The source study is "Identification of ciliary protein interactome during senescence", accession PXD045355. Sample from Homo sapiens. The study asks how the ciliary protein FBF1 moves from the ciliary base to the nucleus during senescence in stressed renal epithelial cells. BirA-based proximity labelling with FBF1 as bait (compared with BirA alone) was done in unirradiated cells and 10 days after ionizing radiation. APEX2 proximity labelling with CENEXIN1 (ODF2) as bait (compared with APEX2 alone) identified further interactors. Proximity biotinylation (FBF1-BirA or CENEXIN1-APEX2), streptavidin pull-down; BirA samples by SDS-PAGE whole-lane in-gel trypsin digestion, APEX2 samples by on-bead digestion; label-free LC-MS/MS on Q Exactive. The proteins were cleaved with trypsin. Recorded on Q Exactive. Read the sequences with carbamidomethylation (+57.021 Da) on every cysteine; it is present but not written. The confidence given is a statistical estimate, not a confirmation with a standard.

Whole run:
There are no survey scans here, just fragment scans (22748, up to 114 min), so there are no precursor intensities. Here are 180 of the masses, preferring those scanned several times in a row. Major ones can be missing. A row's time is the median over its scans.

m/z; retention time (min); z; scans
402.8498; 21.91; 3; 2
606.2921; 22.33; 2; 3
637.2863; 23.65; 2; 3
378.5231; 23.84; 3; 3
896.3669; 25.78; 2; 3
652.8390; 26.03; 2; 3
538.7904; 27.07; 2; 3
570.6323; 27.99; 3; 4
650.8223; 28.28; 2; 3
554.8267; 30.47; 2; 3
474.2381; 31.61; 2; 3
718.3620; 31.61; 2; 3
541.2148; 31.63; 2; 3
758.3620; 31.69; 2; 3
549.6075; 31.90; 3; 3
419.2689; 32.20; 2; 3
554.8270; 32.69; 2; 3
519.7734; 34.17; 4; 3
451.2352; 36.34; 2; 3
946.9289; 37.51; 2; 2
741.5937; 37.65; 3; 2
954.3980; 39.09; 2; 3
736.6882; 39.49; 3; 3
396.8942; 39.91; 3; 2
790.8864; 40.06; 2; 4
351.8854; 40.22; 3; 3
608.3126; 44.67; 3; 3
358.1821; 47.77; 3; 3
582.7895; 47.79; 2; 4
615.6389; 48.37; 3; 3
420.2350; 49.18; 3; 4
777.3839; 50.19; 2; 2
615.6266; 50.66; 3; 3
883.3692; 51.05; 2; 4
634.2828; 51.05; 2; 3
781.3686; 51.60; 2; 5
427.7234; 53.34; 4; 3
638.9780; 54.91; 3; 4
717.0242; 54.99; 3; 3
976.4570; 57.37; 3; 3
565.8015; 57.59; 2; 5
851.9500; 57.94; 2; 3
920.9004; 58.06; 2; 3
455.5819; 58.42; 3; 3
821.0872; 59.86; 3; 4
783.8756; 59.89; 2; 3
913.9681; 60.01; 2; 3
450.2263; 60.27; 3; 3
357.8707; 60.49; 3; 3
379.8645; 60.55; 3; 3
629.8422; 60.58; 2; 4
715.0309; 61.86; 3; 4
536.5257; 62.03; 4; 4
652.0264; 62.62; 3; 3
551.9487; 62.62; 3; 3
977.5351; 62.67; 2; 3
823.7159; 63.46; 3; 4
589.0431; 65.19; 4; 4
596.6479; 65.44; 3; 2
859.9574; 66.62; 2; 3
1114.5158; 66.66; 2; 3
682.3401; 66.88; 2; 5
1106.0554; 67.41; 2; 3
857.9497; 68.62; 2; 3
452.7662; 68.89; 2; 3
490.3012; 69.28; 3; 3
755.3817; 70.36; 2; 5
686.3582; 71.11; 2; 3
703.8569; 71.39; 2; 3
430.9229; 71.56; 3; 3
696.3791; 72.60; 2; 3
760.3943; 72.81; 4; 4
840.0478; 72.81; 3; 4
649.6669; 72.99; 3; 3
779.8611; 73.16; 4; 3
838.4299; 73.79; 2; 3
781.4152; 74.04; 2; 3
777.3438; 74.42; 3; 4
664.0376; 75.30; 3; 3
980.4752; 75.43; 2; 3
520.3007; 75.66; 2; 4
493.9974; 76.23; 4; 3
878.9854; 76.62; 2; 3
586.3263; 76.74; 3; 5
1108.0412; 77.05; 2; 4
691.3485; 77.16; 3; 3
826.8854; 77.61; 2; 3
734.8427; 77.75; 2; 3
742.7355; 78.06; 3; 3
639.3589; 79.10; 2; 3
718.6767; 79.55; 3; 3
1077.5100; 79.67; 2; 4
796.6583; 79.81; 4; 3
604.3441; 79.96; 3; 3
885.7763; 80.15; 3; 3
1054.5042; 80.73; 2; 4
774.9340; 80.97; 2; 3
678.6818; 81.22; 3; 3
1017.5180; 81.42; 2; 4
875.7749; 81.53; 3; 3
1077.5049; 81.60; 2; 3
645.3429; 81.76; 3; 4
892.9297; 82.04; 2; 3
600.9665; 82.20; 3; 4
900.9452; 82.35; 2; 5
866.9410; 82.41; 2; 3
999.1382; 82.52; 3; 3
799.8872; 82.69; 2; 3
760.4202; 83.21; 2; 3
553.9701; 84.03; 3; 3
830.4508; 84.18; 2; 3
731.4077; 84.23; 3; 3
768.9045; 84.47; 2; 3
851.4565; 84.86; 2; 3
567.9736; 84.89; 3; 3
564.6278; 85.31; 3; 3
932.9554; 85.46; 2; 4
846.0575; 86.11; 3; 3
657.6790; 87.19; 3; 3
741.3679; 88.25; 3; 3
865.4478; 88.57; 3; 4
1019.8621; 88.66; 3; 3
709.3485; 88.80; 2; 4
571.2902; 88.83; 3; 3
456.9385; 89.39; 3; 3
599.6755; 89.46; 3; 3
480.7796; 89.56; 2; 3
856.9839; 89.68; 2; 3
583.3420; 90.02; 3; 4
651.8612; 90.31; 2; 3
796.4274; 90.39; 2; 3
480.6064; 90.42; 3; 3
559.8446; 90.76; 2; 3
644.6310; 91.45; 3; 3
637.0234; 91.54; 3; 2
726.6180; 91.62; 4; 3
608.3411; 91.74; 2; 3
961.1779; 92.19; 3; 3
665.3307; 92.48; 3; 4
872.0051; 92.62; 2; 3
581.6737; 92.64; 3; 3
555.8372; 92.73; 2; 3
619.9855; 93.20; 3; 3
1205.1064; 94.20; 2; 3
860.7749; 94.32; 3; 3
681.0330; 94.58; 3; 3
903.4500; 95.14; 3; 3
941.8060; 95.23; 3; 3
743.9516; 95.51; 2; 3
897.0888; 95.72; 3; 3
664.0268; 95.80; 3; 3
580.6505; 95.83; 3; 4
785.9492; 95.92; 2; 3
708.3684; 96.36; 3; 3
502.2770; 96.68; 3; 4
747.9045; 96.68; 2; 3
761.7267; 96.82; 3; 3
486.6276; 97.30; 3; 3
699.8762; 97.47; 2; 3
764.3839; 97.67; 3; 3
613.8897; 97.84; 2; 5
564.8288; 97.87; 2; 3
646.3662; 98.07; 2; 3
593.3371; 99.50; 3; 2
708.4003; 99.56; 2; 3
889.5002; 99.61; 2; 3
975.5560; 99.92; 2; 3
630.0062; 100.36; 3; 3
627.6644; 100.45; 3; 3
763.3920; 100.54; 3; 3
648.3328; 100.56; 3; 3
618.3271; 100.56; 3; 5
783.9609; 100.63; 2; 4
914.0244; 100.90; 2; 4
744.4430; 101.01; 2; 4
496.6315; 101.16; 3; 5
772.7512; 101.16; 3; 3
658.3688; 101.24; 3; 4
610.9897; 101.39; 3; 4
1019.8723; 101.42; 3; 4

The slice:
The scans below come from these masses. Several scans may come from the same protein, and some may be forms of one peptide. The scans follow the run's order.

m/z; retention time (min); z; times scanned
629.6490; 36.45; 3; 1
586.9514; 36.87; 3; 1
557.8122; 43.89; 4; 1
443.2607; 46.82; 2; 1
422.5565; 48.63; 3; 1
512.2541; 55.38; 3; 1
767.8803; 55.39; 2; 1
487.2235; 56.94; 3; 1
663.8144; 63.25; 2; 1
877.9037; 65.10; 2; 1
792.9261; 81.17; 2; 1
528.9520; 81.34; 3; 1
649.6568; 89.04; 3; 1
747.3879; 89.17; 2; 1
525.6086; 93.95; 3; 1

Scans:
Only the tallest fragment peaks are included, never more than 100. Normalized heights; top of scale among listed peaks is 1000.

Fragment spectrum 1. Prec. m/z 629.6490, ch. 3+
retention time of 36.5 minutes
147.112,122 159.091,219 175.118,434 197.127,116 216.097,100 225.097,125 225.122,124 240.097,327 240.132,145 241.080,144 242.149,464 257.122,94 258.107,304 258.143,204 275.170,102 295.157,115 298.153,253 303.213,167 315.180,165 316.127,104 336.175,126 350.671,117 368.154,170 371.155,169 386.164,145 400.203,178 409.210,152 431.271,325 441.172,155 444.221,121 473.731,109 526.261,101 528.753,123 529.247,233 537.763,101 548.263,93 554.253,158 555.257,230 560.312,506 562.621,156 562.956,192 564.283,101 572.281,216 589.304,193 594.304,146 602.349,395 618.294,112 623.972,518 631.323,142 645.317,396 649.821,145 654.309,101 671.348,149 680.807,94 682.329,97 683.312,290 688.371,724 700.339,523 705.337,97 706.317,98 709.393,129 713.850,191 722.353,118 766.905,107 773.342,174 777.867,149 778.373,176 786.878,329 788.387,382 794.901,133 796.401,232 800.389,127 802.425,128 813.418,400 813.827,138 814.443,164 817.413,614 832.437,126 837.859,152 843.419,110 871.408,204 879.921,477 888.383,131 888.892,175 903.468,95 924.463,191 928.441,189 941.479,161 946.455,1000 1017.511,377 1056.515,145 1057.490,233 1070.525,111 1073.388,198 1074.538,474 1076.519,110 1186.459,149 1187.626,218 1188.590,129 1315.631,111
Interpretation: KWEQQLQEEQEQKR, probability 99%
Ion assignments:
m/z 159.09: immonium W
m/z 175.12: y1
m/z 240.10: internal-EQ-H2O
m/z 242.15: internal-QL
m/z 257.12: internal-QQ
m/z 258.11: internal-EQ
m/z 298.15: b2-NH3
m/z 303.21: y2
m/z 315.18: b2
m/z 316.13: internal-WE
m/z 336.18: y5-NH3^2
m/z 350.67: b5^2
m/z 368.15: internal-EQQ-H2O
m/z 386.16: internal-EQQ
m/z 400.20: y6-H2O^2
m/z 409.21: y6^2
m/z 431.27: y3
m/z 444.22: b3
m/z 473.73: y7^2
m/z 528.75: y8-H2O^2
m/z 529.25: y8-NH3^2
m/z 537.76: y8^2
m/z 555.26: b4-NH3
m/z 560.31: y4
m/z 572.28: b4
m/z 594.30: y9^2
m/z 623.97: precursor-NH3^3
m/z 649.82: y10-NH3^2
m/z 671.35: y5-NH3
m/z 682.33: b5-H2O
m/z 683.31: b5-NH3
m/z 688.37: y5
m/z 700.34: b5
m/z 713.85: y11-NH3^2
m/z 722.35: y11^2
m/z 777.87: y12-H2O^2
m/z 778.37: y12-NH3^2
m/z 786.88: y12^2
m/z 796.40: b6-NH3
m/z 800.39: y6-NH3
m/z 813.42: b6
m/z 817.41: y6
m/z 871.41: y13-NH3^2
m/z 879.92: y13^2
m/z 924.46: b7-NH3
m/z 928.44: y7-H2O
m/z 941.48: b7
m/z 946.46: y7
m/z 1057.49: y8-NH3
m/z 1070.53: b8

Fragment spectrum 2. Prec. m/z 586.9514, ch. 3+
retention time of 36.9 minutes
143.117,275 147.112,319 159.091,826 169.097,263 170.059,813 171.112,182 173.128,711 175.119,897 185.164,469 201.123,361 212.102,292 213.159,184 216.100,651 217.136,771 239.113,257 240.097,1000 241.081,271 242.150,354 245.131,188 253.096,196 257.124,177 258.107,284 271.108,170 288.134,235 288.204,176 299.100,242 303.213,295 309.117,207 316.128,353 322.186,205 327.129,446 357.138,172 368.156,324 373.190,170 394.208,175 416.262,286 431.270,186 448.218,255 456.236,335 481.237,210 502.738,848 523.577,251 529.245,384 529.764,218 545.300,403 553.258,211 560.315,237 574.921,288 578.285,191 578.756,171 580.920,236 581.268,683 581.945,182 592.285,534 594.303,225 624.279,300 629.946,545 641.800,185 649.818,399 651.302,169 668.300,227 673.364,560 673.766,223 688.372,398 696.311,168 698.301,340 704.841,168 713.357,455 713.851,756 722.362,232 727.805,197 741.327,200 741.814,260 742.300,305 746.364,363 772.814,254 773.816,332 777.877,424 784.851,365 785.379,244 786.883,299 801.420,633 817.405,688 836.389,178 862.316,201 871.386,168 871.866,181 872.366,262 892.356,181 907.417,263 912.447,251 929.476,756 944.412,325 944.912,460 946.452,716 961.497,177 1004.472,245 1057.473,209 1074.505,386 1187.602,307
Compared with scan 1, the neutral mass is about 128.09 Da lighter. Recurring here: scan 1's y3, y4, y5, y6, y7, y9^2, y11^2 and y12^2. Moved by the same mass: scan 1's b3 to 316.13 (b2 here).
Interpretation: WEQQLQEEQEQKR, probability 99%
Ion assignments:
m/z 159.09: immonium W
m/z 175.12: y1
m/z 288.13: a2
m/z 303.21: y2
m/z 316.13: b2
m/z 431.27: y3
m/z 529.25: y8-NH3^2
m/z 560.32: y4
m/z 581.27: precursor-NH3^3
m/z 594.30: y9^2
m/z 649.82: y10-NH3^2
m/z 668.30: b5-NH3
m/z 688.37: y5
m/z 713.36: y11-H2O^2
m/z 713.85: y11-NH3^2
m/z 722.36: y11^2
m/z 777.88: y12-H2O^2
m/z 786.88: y12^2
m/z 817.41: y6
m/z 946.45: y7
m/z 1074.51: y8
m/z 1187.60: y9
Further peaks fit a co-eluting peptide: MLQQQEQLR, charge 2, m/z 587.31; its peaks: b2 245.13, y2 288.20, b3 373.19, y3 416.26, y4 545.30, y5 673.36, y6 801.42, y7 929.48

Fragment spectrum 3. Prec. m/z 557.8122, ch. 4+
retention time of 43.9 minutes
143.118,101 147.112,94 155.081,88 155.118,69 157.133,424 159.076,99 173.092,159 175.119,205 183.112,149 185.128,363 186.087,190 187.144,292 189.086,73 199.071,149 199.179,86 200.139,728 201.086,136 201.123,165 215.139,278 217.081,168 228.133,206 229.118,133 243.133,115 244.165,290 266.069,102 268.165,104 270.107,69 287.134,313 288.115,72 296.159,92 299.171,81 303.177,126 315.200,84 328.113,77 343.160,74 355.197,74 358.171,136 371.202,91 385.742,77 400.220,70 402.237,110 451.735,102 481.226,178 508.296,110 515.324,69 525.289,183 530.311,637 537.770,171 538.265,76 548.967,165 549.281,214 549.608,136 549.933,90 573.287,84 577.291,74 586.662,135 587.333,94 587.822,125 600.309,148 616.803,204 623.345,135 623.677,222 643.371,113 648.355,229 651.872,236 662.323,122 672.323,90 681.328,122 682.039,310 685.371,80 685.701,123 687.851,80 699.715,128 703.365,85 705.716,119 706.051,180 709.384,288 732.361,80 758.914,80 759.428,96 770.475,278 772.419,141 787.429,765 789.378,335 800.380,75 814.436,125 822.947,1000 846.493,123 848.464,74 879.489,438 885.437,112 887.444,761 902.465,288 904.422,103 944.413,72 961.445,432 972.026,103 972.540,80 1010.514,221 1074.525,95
Interpretation: IATGQIAGVDKDGRPLQPHVR, probability 99%
Ion assignments:
m/z 157.13: a2
m/z 175.12: y1
m/z 185.13: b2
m/z 228.13: internal-AGV
m/z 268.17: b3-H2O
m/z 287.13: internal-TGQ
m/z 299.17: internal-GQI
m/z 343.16: internal-AGVD
m/z 358.17: internal-ATGQ
m/z 400.22: internal-TGQI
m/z 508.30: y4
m/z 525.29: y14^3
m/z 530.31: y9^2
m/z 548.97: y15^3
m/z 586.66: y16^3
m/z 587.82: y10^2
m/z 648.36: y18^3
m/z 651.87: y11^2
m/z 682.04: y19^3
m/z 685.37: b20^3
m/z 685.70: b20^3 M+1
m/z 705.72: y20^3
m/z 706.05: y20^3 M+1
m/z 709.38: y12^2
m/z 758.91: y13^2
m/z 787.43: y14^2
m/z 814.44: y15-NH3^2
m/z 822.95: y15^2
m/z 846.49: y7
m/z 879.49: y16^2
m/z 972.03: y18^2

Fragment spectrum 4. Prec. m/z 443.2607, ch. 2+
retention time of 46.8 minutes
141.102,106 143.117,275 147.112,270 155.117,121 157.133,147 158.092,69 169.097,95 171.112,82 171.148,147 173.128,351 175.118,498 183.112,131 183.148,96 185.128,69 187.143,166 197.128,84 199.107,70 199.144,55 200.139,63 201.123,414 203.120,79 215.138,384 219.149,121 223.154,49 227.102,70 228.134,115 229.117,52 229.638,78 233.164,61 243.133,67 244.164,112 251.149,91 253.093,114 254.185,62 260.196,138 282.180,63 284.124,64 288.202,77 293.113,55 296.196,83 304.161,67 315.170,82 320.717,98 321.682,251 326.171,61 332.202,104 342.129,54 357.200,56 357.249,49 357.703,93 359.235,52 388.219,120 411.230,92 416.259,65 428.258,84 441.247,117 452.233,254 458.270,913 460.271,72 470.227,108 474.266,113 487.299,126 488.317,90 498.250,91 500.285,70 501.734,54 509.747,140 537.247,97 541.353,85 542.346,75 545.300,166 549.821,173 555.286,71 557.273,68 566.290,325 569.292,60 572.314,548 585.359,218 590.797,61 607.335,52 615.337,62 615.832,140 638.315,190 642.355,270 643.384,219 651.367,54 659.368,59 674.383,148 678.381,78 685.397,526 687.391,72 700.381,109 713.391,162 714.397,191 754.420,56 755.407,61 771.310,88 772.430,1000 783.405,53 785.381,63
Interpretation: ISLNPSVR, probability 99%
Ion assignments:
m/z 158.09: y1-NH3
m/z 173.13: a2
m/z 175.12: y1
m/z 183.11: b2-H2O
m/z 201.12: b2
m/z 229.64: y4^2
m/z 296.20: b3-H2O
m/z 441.25: y4-NH3
m/z 458.27: y4
m/z 555.29: y5-NH3
m/z 572.31: y5
m/z 685.40: y6
m/z 754.42: y7-H2O
m/z 755.41: y7-NH3
m/z 772.43: y7

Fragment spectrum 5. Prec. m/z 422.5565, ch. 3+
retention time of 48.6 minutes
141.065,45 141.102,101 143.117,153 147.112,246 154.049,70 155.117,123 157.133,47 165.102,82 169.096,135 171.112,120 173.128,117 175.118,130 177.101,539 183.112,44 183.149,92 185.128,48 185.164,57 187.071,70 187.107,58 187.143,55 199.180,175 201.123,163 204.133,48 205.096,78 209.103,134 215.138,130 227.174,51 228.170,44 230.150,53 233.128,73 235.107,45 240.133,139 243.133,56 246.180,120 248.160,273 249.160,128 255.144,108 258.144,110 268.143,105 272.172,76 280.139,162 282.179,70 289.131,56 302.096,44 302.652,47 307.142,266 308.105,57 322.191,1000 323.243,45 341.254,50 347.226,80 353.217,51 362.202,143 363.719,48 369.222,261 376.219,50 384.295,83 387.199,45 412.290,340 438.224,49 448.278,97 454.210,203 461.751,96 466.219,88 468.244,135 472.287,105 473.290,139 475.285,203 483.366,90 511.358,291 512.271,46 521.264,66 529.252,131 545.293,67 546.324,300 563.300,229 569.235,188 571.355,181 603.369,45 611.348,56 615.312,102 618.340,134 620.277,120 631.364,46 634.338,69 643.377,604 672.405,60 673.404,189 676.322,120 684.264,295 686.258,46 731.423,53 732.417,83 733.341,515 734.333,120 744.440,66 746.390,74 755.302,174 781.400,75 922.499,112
Interpretation: KVIAVADDFCK, probability 99%
Ion assignments:
m/z 147.11: y1
m/z 228.17: b2
m/z 289.13: y2-H2O
m/z 307.14: y2
m/z 323.24: b3-H2O
m/z 341.25: b3
m/z 384.30: a4
m/z 412.29: b4
m/z 454.21: y3
m/z 483.37: a5
m/z 511.36: b5
m/z 569.24: y4
m/z 684.26: y5
m/z 755.30: y6

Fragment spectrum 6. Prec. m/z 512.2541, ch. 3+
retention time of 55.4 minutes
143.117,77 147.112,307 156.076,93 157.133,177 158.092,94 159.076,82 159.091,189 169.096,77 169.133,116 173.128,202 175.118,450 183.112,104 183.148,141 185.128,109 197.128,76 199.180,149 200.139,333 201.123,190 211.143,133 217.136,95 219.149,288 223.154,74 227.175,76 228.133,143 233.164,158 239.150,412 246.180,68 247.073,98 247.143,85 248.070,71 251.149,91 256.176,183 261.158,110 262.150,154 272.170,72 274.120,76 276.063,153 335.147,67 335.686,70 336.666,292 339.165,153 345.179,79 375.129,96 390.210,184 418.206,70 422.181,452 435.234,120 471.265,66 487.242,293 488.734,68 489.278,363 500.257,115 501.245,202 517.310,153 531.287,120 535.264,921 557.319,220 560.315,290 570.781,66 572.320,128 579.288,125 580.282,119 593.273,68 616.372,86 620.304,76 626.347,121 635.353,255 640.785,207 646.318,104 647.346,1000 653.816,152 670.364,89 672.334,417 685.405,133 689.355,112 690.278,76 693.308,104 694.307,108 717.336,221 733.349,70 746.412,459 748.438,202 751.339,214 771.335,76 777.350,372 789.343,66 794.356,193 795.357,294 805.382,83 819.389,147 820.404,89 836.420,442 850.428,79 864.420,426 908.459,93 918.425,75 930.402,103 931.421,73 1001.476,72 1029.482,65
Interpretation: MDSPSATVVSAVQSR, probability 99%
Ion assignments:
m/z 158.09: y1-NH3
m/z 175.12: y1
m/z 247.07: b2
m/z 262.15: y2
m/z 390.21: y3
m/z 471.27: y4-H2O
m/z 489.28: y4
m/z 560.32: y5
m/z 647.35: y6
m/z 690.28: b7
m/z 746.41: y7
m/z 771.34: b8-H2O
m/z 789.34: b8

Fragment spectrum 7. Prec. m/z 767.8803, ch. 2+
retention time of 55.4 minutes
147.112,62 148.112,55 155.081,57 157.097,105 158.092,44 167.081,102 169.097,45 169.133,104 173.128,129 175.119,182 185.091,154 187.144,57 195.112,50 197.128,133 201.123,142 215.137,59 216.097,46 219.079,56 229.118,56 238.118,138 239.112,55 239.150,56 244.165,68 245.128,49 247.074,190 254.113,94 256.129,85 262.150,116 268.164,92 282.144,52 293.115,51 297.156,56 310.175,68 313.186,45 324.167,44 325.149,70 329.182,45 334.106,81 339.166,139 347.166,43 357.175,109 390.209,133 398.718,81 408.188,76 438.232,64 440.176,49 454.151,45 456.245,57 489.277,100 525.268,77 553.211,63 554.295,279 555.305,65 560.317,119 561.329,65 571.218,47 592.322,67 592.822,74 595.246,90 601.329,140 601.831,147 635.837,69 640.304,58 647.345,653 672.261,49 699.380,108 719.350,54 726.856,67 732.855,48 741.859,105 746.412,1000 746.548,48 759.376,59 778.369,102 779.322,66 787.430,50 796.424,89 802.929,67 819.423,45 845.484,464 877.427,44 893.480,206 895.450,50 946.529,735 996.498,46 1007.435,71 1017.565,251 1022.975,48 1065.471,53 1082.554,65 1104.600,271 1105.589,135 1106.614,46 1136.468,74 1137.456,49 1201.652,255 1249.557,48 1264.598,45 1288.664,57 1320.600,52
The same neutral mass as scan 6, at another charge and at about the same time. Recurring here: scan 6's b2, y1, y2, y3, y4, y5, y6 and y7.
Interpretation: MDSPSATVVSAVQSR, probability 99%
Ion assignments:
m/z 157.10: internal-SP-CO
m/z 158.09: y1-NH3
m/z 167.08: internal-SP-H2O
m/z 173.13: internal-TV-CO
m/z 175.12: y1
m/z 185.09: internal-SP
m/z 201.12: internal-TV
m/z 216.10: internal-QS
m/z 219.08: a2
m/z 238.12: internal-PSA-H2O
m/z 247.07: b2
m/z 256.13: internal-PSA
m/z 262.15: y2
m/z 334.11: b3
m/z 357.18: internal-PSAT
m/z 390.21: y3
m/z 456.25: internal-PSATV
m/z 489.28: y4
m/z 560.32: y5
m/z 571.22: b6-H2O
m/z 592.32: y12-H2O^2
m/z 592.82: y12-NH3^2
m/z 601.33: y12^2
m/z 601.83: y12^2 M+1
m/z 635.84: y13-H2O^2
m/z 647.35: y6
m/z 672.26: b7-H2O
m/z 746.41: y7
m/z 845.48: y8
m/z 946.53: y9
m/z 1017.57: y10
m/z 1104.60: y11
m/z 1201.65: y12

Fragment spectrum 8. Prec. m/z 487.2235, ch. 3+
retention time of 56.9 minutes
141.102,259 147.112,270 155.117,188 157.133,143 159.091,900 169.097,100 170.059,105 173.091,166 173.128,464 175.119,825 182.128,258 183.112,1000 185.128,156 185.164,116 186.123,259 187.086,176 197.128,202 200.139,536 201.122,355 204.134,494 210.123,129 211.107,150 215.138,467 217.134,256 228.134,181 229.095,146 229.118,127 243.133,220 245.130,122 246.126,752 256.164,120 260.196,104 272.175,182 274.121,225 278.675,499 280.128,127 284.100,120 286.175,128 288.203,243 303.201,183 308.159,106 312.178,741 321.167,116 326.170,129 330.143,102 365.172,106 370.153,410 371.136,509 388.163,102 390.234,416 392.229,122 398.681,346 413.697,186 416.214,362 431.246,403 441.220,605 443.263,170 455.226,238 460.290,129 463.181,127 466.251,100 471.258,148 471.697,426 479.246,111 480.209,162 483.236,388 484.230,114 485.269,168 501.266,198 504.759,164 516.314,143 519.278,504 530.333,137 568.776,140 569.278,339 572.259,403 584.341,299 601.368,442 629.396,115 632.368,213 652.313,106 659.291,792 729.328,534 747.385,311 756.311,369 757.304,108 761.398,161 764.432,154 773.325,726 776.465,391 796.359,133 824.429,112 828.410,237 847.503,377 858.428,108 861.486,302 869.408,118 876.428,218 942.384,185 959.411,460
Interpretation: QVCLWNSMEHR, probability 99%
Ion assignments:
m/z 159.09: immonium W
m/z 175.12: y1
m/z 200.14: a2
m/z 210.12: b2-H2O
m/z 211.11: b2-NH3
m/z 228.13: b2
m/z 312.18: y2
m/z 370.15: b3-H2O
m/z 371.14: b3-NH3
m/z 388.16: b3
m/z 441.22: y3
m/z 471.70: y7-NH3^2
m/z 480.21: y7^2
m/z 483.24: b4-H2O
m/z 572.26: y4
m/z 659.29: y5
m/z 756.31: y6-NH3
m/z 942.38: y7-NH3
m/z 959.41: y7

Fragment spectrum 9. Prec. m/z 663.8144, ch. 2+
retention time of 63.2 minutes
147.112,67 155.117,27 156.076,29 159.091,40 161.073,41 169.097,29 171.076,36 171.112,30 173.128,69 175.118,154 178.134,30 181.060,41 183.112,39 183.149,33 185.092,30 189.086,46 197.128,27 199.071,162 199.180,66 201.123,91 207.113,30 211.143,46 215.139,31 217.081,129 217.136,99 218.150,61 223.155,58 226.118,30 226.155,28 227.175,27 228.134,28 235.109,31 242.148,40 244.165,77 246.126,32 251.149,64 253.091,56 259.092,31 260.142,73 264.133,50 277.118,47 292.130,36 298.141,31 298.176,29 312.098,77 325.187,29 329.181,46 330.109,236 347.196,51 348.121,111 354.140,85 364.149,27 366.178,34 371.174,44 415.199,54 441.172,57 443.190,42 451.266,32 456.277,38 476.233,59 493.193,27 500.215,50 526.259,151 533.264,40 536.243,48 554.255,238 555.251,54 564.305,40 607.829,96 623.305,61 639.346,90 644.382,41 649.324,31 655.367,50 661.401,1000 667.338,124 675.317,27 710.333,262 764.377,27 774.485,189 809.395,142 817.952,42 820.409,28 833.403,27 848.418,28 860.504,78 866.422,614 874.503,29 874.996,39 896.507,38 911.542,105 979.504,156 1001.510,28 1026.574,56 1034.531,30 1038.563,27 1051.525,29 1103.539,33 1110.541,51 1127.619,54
Interpretation: ESMIGVSFEEAK, probability 99%
Ion assignments:
m/z 147.11: y1
m/z 189.09: a2
m/z 199.07: b2-H2O
m/z 201.12: y2-NH3
m/z 217.08: b2
m/z 218.15: y2
m/z 329.18: y3-H2O
m/z 330.11: b3-H2O
m/z 348.12: b3
m/z 364.15: internal-SFE
m/z 443.19: b4-H2O
m/z 476.23: y4
m/z 493.19: internal-SFEE
m/z 500.22: b5-H2O
m/z 623.31: y5
m/z 710.33: y6
m/z 809.40: y7
m/z 848.42: y8-H2O
m/z 866.42: y8
m/z 979.50: y9
m/z 1110.54: y10

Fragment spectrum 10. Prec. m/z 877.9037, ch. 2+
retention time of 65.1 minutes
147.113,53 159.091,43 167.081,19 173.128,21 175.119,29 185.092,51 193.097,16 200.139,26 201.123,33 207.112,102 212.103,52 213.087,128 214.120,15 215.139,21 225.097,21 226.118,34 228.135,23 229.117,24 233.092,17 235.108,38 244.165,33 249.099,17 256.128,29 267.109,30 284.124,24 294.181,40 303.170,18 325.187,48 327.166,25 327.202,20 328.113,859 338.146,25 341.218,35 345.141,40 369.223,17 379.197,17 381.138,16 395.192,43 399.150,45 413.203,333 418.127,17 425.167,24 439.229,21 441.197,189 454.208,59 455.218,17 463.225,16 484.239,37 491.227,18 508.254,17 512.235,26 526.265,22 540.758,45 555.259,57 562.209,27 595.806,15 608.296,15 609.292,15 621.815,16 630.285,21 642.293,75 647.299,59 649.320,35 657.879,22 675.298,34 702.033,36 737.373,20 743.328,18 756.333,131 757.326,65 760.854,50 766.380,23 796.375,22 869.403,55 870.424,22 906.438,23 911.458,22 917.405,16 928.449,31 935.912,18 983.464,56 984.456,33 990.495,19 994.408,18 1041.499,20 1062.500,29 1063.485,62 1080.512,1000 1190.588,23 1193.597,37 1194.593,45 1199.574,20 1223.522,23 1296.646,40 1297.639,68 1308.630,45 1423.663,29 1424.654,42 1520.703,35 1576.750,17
Interpretation: YAPDDIPNINSTCFK, probability 99%
Ion assignments:
m/z 147.11: y1
m/z 207.11: a2
m/z 235.11: b2
m/z 284.12: internal-APD
m/z 294.18: y2
m/z 325.19: internal-IPN
m/z 328.11: internal-PDD
m/z 399.15: internal-APDD
m/z 439.23: internal-PNIN
m/z 441.20: internal-PDDI
m/z 454.21: y3
m/z 526.27: internal-PNINS
m/z 540.76: y9^2
m/z 555.26: y4
m/z 562.21: b5
m/z 642.29: y5
m/z 647.30: a6
m/z 675.30: b6
m/z 756.33: y6
m/z 760.85: y13^2
m/z 796.38: y14^2
m/z 983.46: y8
m/z 1062.50: y9-H2O
m/z 1063.49: y9-NH3
m/z 1080.51: y9
m/z 1193.60: y10
m/z 1194.59: y10 M+1
m/z 1308.63: y11
m/z 1423.66: y12
m/z 1424.65: y12 M+1
m/z 1520.70: y13

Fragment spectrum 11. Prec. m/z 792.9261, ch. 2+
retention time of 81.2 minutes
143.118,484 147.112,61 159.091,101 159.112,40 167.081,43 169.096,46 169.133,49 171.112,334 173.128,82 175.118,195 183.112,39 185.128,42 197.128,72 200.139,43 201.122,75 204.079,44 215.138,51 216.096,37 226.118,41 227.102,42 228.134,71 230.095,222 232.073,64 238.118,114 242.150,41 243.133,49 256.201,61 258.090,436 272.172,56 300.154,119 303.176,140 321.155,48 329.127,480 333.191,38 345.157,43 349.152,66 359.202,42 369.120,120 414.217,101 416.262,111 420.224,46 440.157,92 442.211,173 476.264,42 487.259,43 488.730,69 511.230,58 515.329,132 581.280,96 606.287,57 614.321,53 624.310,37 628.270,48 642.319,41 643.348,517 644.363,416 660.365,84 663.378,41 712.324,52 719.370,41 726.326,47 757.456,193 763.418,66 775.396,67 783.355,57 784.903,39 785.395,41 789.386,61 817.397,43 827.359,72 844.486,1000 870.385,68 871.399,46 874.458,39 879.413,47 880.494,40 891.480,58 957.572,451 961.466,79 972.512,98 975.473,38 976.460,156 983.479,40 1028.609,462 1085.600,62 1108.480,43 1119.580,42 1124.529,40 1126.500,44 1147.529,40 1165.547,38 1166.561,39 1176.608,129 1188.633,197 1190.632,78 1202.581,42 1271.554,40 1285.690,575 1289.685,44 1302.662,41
Interpretation: GLEPCAISIEVLGAR, probability 99%
Ion assignments:
m/z 143.12: a2
m/z 171.11: b2
m/z 173.13: internal-IS-CO
m/z 175.12: y1
m/z 183.11: internal-IS-H2O
m/z 185.13: internal-AI
m/z 201.12: internal-IS
m/z 204.08: internal-CA-CO
m/z 215.14: internal-LE-CO
m/z 227.10: internal-EP
m/z 230.10: internal-PC-CO
m/z 232.07: internal-CA
m/z 242.15: internal-LGA
m/z 243.13: internal-LE
m/z 258.09: internal-PC
m/z 300.15: b3
m/z 303.18: y3
m/z 329.13: internal-PCA
m/z 345.16: internal-CAI
m/z 416.26: y4
m/z 442.21: internal-PCAI
m/z 515.33: y5
m/z 628.27: b6
m/z 643.35: y12^2
m/z 644.36: y6
m/z 757.46: y7
m/z 844.49: y8
m/z 957.57: y9
m/z 1028.61: y10
m/z 1188.63: y11
m/z 1285.69: y12

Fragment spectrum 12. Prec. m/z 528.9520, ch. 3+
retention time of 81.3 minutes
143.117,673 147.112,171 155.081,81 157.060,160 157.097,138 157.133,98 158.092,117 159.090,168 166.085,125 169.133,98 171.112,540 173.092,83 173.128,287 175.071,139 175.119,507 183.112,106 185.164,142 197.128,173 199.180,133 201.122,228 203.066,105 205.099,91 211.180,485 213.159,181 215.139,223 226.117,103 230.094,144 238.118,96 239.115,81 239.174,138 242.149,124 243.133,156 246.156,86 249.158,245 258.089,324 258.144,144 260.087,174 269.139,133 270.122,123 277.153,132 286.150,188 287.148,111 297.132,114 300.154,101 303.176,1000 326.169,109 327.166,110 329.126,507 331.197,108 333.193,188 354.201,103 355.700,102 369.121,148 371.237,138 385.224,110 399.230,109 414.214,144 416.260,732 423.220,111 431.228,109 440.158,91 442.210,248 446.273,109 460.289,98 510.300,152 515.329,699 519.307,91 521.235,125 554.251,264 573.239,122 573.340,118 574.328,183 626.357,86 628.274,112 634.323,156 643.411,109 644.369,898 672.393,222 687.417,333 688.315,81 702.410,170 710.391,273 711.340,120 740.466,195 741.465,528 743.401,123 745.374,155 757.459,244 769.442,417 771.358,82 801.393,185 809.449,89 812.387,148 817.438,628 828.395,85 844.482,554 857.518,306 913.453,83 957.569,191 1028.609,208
The same neutral mass as scan 11, in a different charge state and at about the same time. The peaks in common include scan 11's y3, y4, y5, y6, y7, y8, y9 and y10.
Interpretation: GLEPCAISIEVLGAR, probability 99%
Ion assignments:
m/z 143.12: a2
m/z 158.09: y1-NH3
m/z 171.11: b2
m/z 175.12: y1
m/z 242.15: internal-LGA
m/z 246.16: y2
m/z 286.15: y3-NH3
m/z 300.15: b3
m/z 303.18: y3
m/z 329.13: internal-PCA
m/z 399.23: y4-NH3
m/z 416.26: y4
m/z 442.21: internal-PCAI
m/z 515.33: y5
m/z 626.36: y6-H2O
m/z 628.27: b6
m/z 644.37: y6
m/z 757.46: y7
m/z 828.40: b8
m/z 844.48: y8
m/z 957.57: y9
m/z 1028.61: y10
Further peaks fit a co-eluting peptide: SPFVVNVAPPLDLSK, charge 3, m/z 528.30; its peaks: y1 147.11, b4 431.23, y6 672.39, b7 743.40, y7 769.44

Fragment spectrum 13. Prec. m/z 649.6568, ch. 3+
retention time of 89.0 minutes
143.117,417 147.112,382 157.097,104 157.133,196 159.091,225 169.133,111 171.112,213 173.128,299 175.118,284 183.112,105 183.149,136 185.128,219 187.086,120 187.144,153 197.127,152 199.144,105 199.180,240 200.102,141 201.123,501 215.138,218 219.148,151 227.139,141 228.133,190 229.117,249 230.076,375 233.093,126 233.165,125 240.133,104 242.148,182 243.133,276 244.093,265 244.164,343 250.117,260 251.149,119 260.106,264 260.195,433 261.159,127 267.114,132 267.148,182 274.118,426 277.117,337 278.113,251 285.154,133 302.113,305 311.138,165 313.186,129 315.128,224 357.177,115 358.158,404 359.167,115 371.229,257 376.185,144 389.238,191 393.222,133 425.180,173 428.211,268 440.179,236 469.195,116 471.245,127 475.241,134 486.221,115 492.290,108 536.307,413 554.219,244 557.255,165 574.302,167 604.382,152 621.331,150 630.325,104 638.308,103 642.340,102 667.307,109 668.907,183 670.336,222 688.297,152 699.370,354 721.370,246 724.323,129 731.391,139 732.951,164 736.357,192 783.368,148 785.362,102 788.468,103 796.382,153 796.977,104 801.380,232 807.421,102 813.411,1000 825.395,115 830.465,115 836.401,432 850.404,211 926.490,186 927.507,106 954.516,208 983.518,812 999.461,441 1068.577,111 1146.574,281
Interpretation: IAQDLEMYGINYFEIK, probability 99%
Ion assignments:
m/z 147.11: y1
m/z 157.13: a2
m/z 185.13: b2
m/z 260.20: y2
m/z 285.15: internal-GIN
m/z 313.19: b3
m/z 315.13: internal-AQD
m/z 357.18: internal-QDL
m/z 358.16: internal-DLE
m/z 371.23: y3-H2O
m/z 389.24: y3
m/z 425.18: internal-NYF
m/z 428.21: b4
m/z 440.18: internal-YFE
m/z 486.22: internal-QDLE
m/z 536.31: y4
m/z 554.22: internal-NYFE
m/z 642.34: a6
m/z 670.34: b6
m/z 699.37: y5
m/z 783.37: b7-H2O
m/z 796.38: y6-NH3
m/z 801.38: b7
m/z 813.41: y6
m/z 926.49: y7
m/z 983.52: y8
m/z 1146.57: y9

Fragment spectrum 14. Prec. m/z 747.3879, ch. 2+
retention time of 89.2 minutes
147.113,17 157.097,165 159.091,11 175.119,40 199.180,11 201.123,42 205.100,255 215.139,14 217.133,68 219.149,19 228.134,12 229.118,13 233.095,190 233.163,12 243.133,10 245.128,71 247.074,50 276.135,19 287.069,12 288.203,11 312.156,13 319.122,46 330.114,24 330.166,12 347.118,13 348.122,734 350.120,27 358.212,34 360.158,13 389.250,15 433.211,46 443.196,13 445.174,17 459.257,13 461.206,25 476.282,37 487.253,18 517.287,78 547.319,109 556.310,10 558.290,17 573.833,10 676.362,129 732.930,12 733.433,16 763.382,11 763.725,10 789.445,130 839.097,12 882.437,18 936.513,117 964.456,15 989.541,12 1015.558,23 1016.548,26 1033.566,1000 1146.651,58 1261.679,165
Interpretation: TMDLPFLEASTLR, probability 99%
Ion assignments:
m/z 175.12: y1
m/z 201.12: internal-DL-CO
m/z 205.10: a2
m/z 215.14: internal-TL
m/z 217.13: internal-PF-CO
m/z 229.12: internal-DL
m/z 233.10: b2
m/z 243.13: internal-LE
m/z 245.13: internal-PF
m/z 247.07: internal-MD
m/z 288.20: y2
m/z 330.11: b3-H2O
m/z 348.12: b3
m/z 358.21: internal-LPF
m/z 360.16: internal-MDL
m/z 389.25: y3
m/z 433.21: a4
m/z 443.20: b4-H2O
m/z 459.26: y4-NH3
m/z 461.21: b4
m/z 476.28: y4
m/z 487.25: internal-PFLE
m/z 517.29: y9^2
m/z 547.32: y5
m/z 558.29: internal-PFLEA
m/z 573.83: y10^2
m/z 676.36: y6
m/z 789.45: y7
m/z 936.51: y8
m/z 1015.56: y9-H2O
m/z 1016.55: y9-NH3
m/z 1033.57: y9
m/z 1146.65: y10
m/z 1261.68: y11

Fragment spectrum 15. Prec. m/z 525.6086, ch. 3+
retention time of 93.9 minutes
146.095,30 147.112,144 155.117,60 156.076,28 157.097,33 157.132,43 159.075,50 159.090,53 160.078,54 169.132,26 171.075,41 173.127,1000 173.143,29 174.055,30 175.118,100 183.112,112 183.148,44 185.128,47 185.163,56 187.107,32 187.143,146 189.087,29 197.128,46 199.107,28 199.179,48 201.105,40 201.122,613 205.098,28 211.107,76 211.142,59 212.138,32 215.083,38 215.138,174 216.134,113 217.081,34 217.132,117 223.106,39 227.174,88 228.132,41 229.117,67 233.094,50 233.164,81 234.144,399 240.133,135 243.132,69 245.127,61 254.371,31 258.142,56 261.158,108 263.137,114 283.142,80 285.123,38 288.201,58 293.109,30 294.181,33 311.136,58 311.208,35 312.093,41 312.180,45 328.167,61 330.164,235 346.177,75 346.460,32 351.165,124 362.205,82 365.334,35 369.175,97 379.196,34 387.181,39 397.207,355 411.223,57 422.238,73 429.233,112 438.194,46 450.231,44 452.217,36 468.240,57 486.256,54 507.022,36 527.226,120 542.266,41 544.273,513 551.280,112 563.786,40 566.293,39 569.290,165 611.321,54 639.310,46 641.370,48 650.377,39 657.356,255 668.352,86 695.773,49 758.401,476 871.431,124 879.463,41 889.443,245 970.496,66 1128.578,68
Interpretation: SLEVGTVMTLFYSK, probability 99%
Ion assignments:
m/z 147.11: y1
m/z 157.10: internal-VG
m/z 159.08: internal-GT
m/z 173.13: a2
m/z 183.11: b2-H2O
m/z 187.14: internal-TL-CO
m/z 197.13: internal-TL-H2O
m/z 199.11: y3^2
m/z 201.12: b2
m/z 205.10: internal-MT-CO
m/z 211.11: internal-EV-H2O
m/z 215.08: internal-MT-H2O
m/z 215.14: internal-TL
m/z 216.13: y2-H2O
m/z 229.12: internal-EV
m/z 233.09: internal-MT
m/z 233.16: internal-LF-CO
m/z 234.14: y2
m/z 240.13: internal-VGT-H2O
m/z 243.13: internal-LE
m/z 258.14: internal-VGT
m/z 261.16: internal-LF
m/z 283.14: internal-FY-CO
m/z 311.14: internal-FY
m/z 328.17: internal-MTL-H2O
m/z 330.16: b3
m/z 346.18: internal-MTL
m/z 362.21: internal-TLF
m/z 379.20: y3-H2O
m/z 397.21: y3
m/z 411.22: b4-H2O
m/z 429.23: b4
m/z 468.24: b5-H2O
m/z 486.26: b5
m/z 544.27: y4
m/z 569.29: b6-H2O
m/z 657.36: y5
m/z 668.35: b7-H2O
m/z 758.40: y6
m/z 871.43: y7-H2O
m/z 889.44: y7
m/z 970.50: y8-H2O
m/z 1128.58: y10-H2O

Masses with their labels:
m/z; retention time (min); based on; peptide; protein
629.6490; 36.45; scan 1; KWEQQLQEEQEQKR; LMO7
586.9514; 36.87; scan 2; WEQQLQEEQEQKR; LMO7
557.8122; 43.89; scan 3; IATGQIAGVDKDGRPLQPHVR; EML4
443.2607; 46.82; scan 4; ISLNPSVR; STXBP4
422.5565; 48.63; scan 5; KVIAVADDFCK; EML4
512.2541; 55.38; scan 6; MDSPSATVVSAVQSR; KRT80 (or a close relative), a contaminant
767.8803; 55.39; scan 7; MDSPSATVVSAVQSR; KRT80 (or a close relative), a contaminant
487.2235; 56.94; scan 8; QVCLWNSMEHR; EML4
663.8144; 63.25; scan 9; ESMIGVSFEEAK; STXBP4
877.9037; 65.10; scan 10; YAPDDIPNINSTCFK; AFDN
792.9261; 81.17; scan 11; GLEPCAISIEVLGAR; PLCG1
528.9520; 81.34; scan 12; GLEPCAISIEVLGAR; PLCG1
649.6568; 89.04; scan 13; IAQDLEMYGINYFEIK; EZR
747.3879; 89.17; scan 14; TMDLPFLEASTLR; PLCG1
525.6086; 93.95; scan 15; SLEVGTVMTLFYSK; PLCG1

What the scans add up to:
- Scans 1 and 2: 2 peptides of LIM domain only protein 7 (LMO7, Q8WWI1). These scans cover residues 1349-1362 of its 1683 residues.
- Scans 3, 5 and 8: 3 peptides of Echinoderm microtubule-associated protein-like 4 (EML4, Q9HC35). These scans cover residues 324-344, 615-625 and 802-812 of its 981 residues.
- Scans 4 and 9: 2 peptides of Syntaxin-binding protein 4 (STXBP4, Q6ZWJ1). These scans cover residues 76-87 and 207-214 of its 553 residues.
- Scans 11, 12, 14 and 15: 3 peptides of 1-phosphatidylinositol 4,5-bisphosphate phosphodiesterase gamma-1 (PLCG1, P19174). These scans cover residues 28-41, 227-239 and 1084-1098 of its 1290 residues.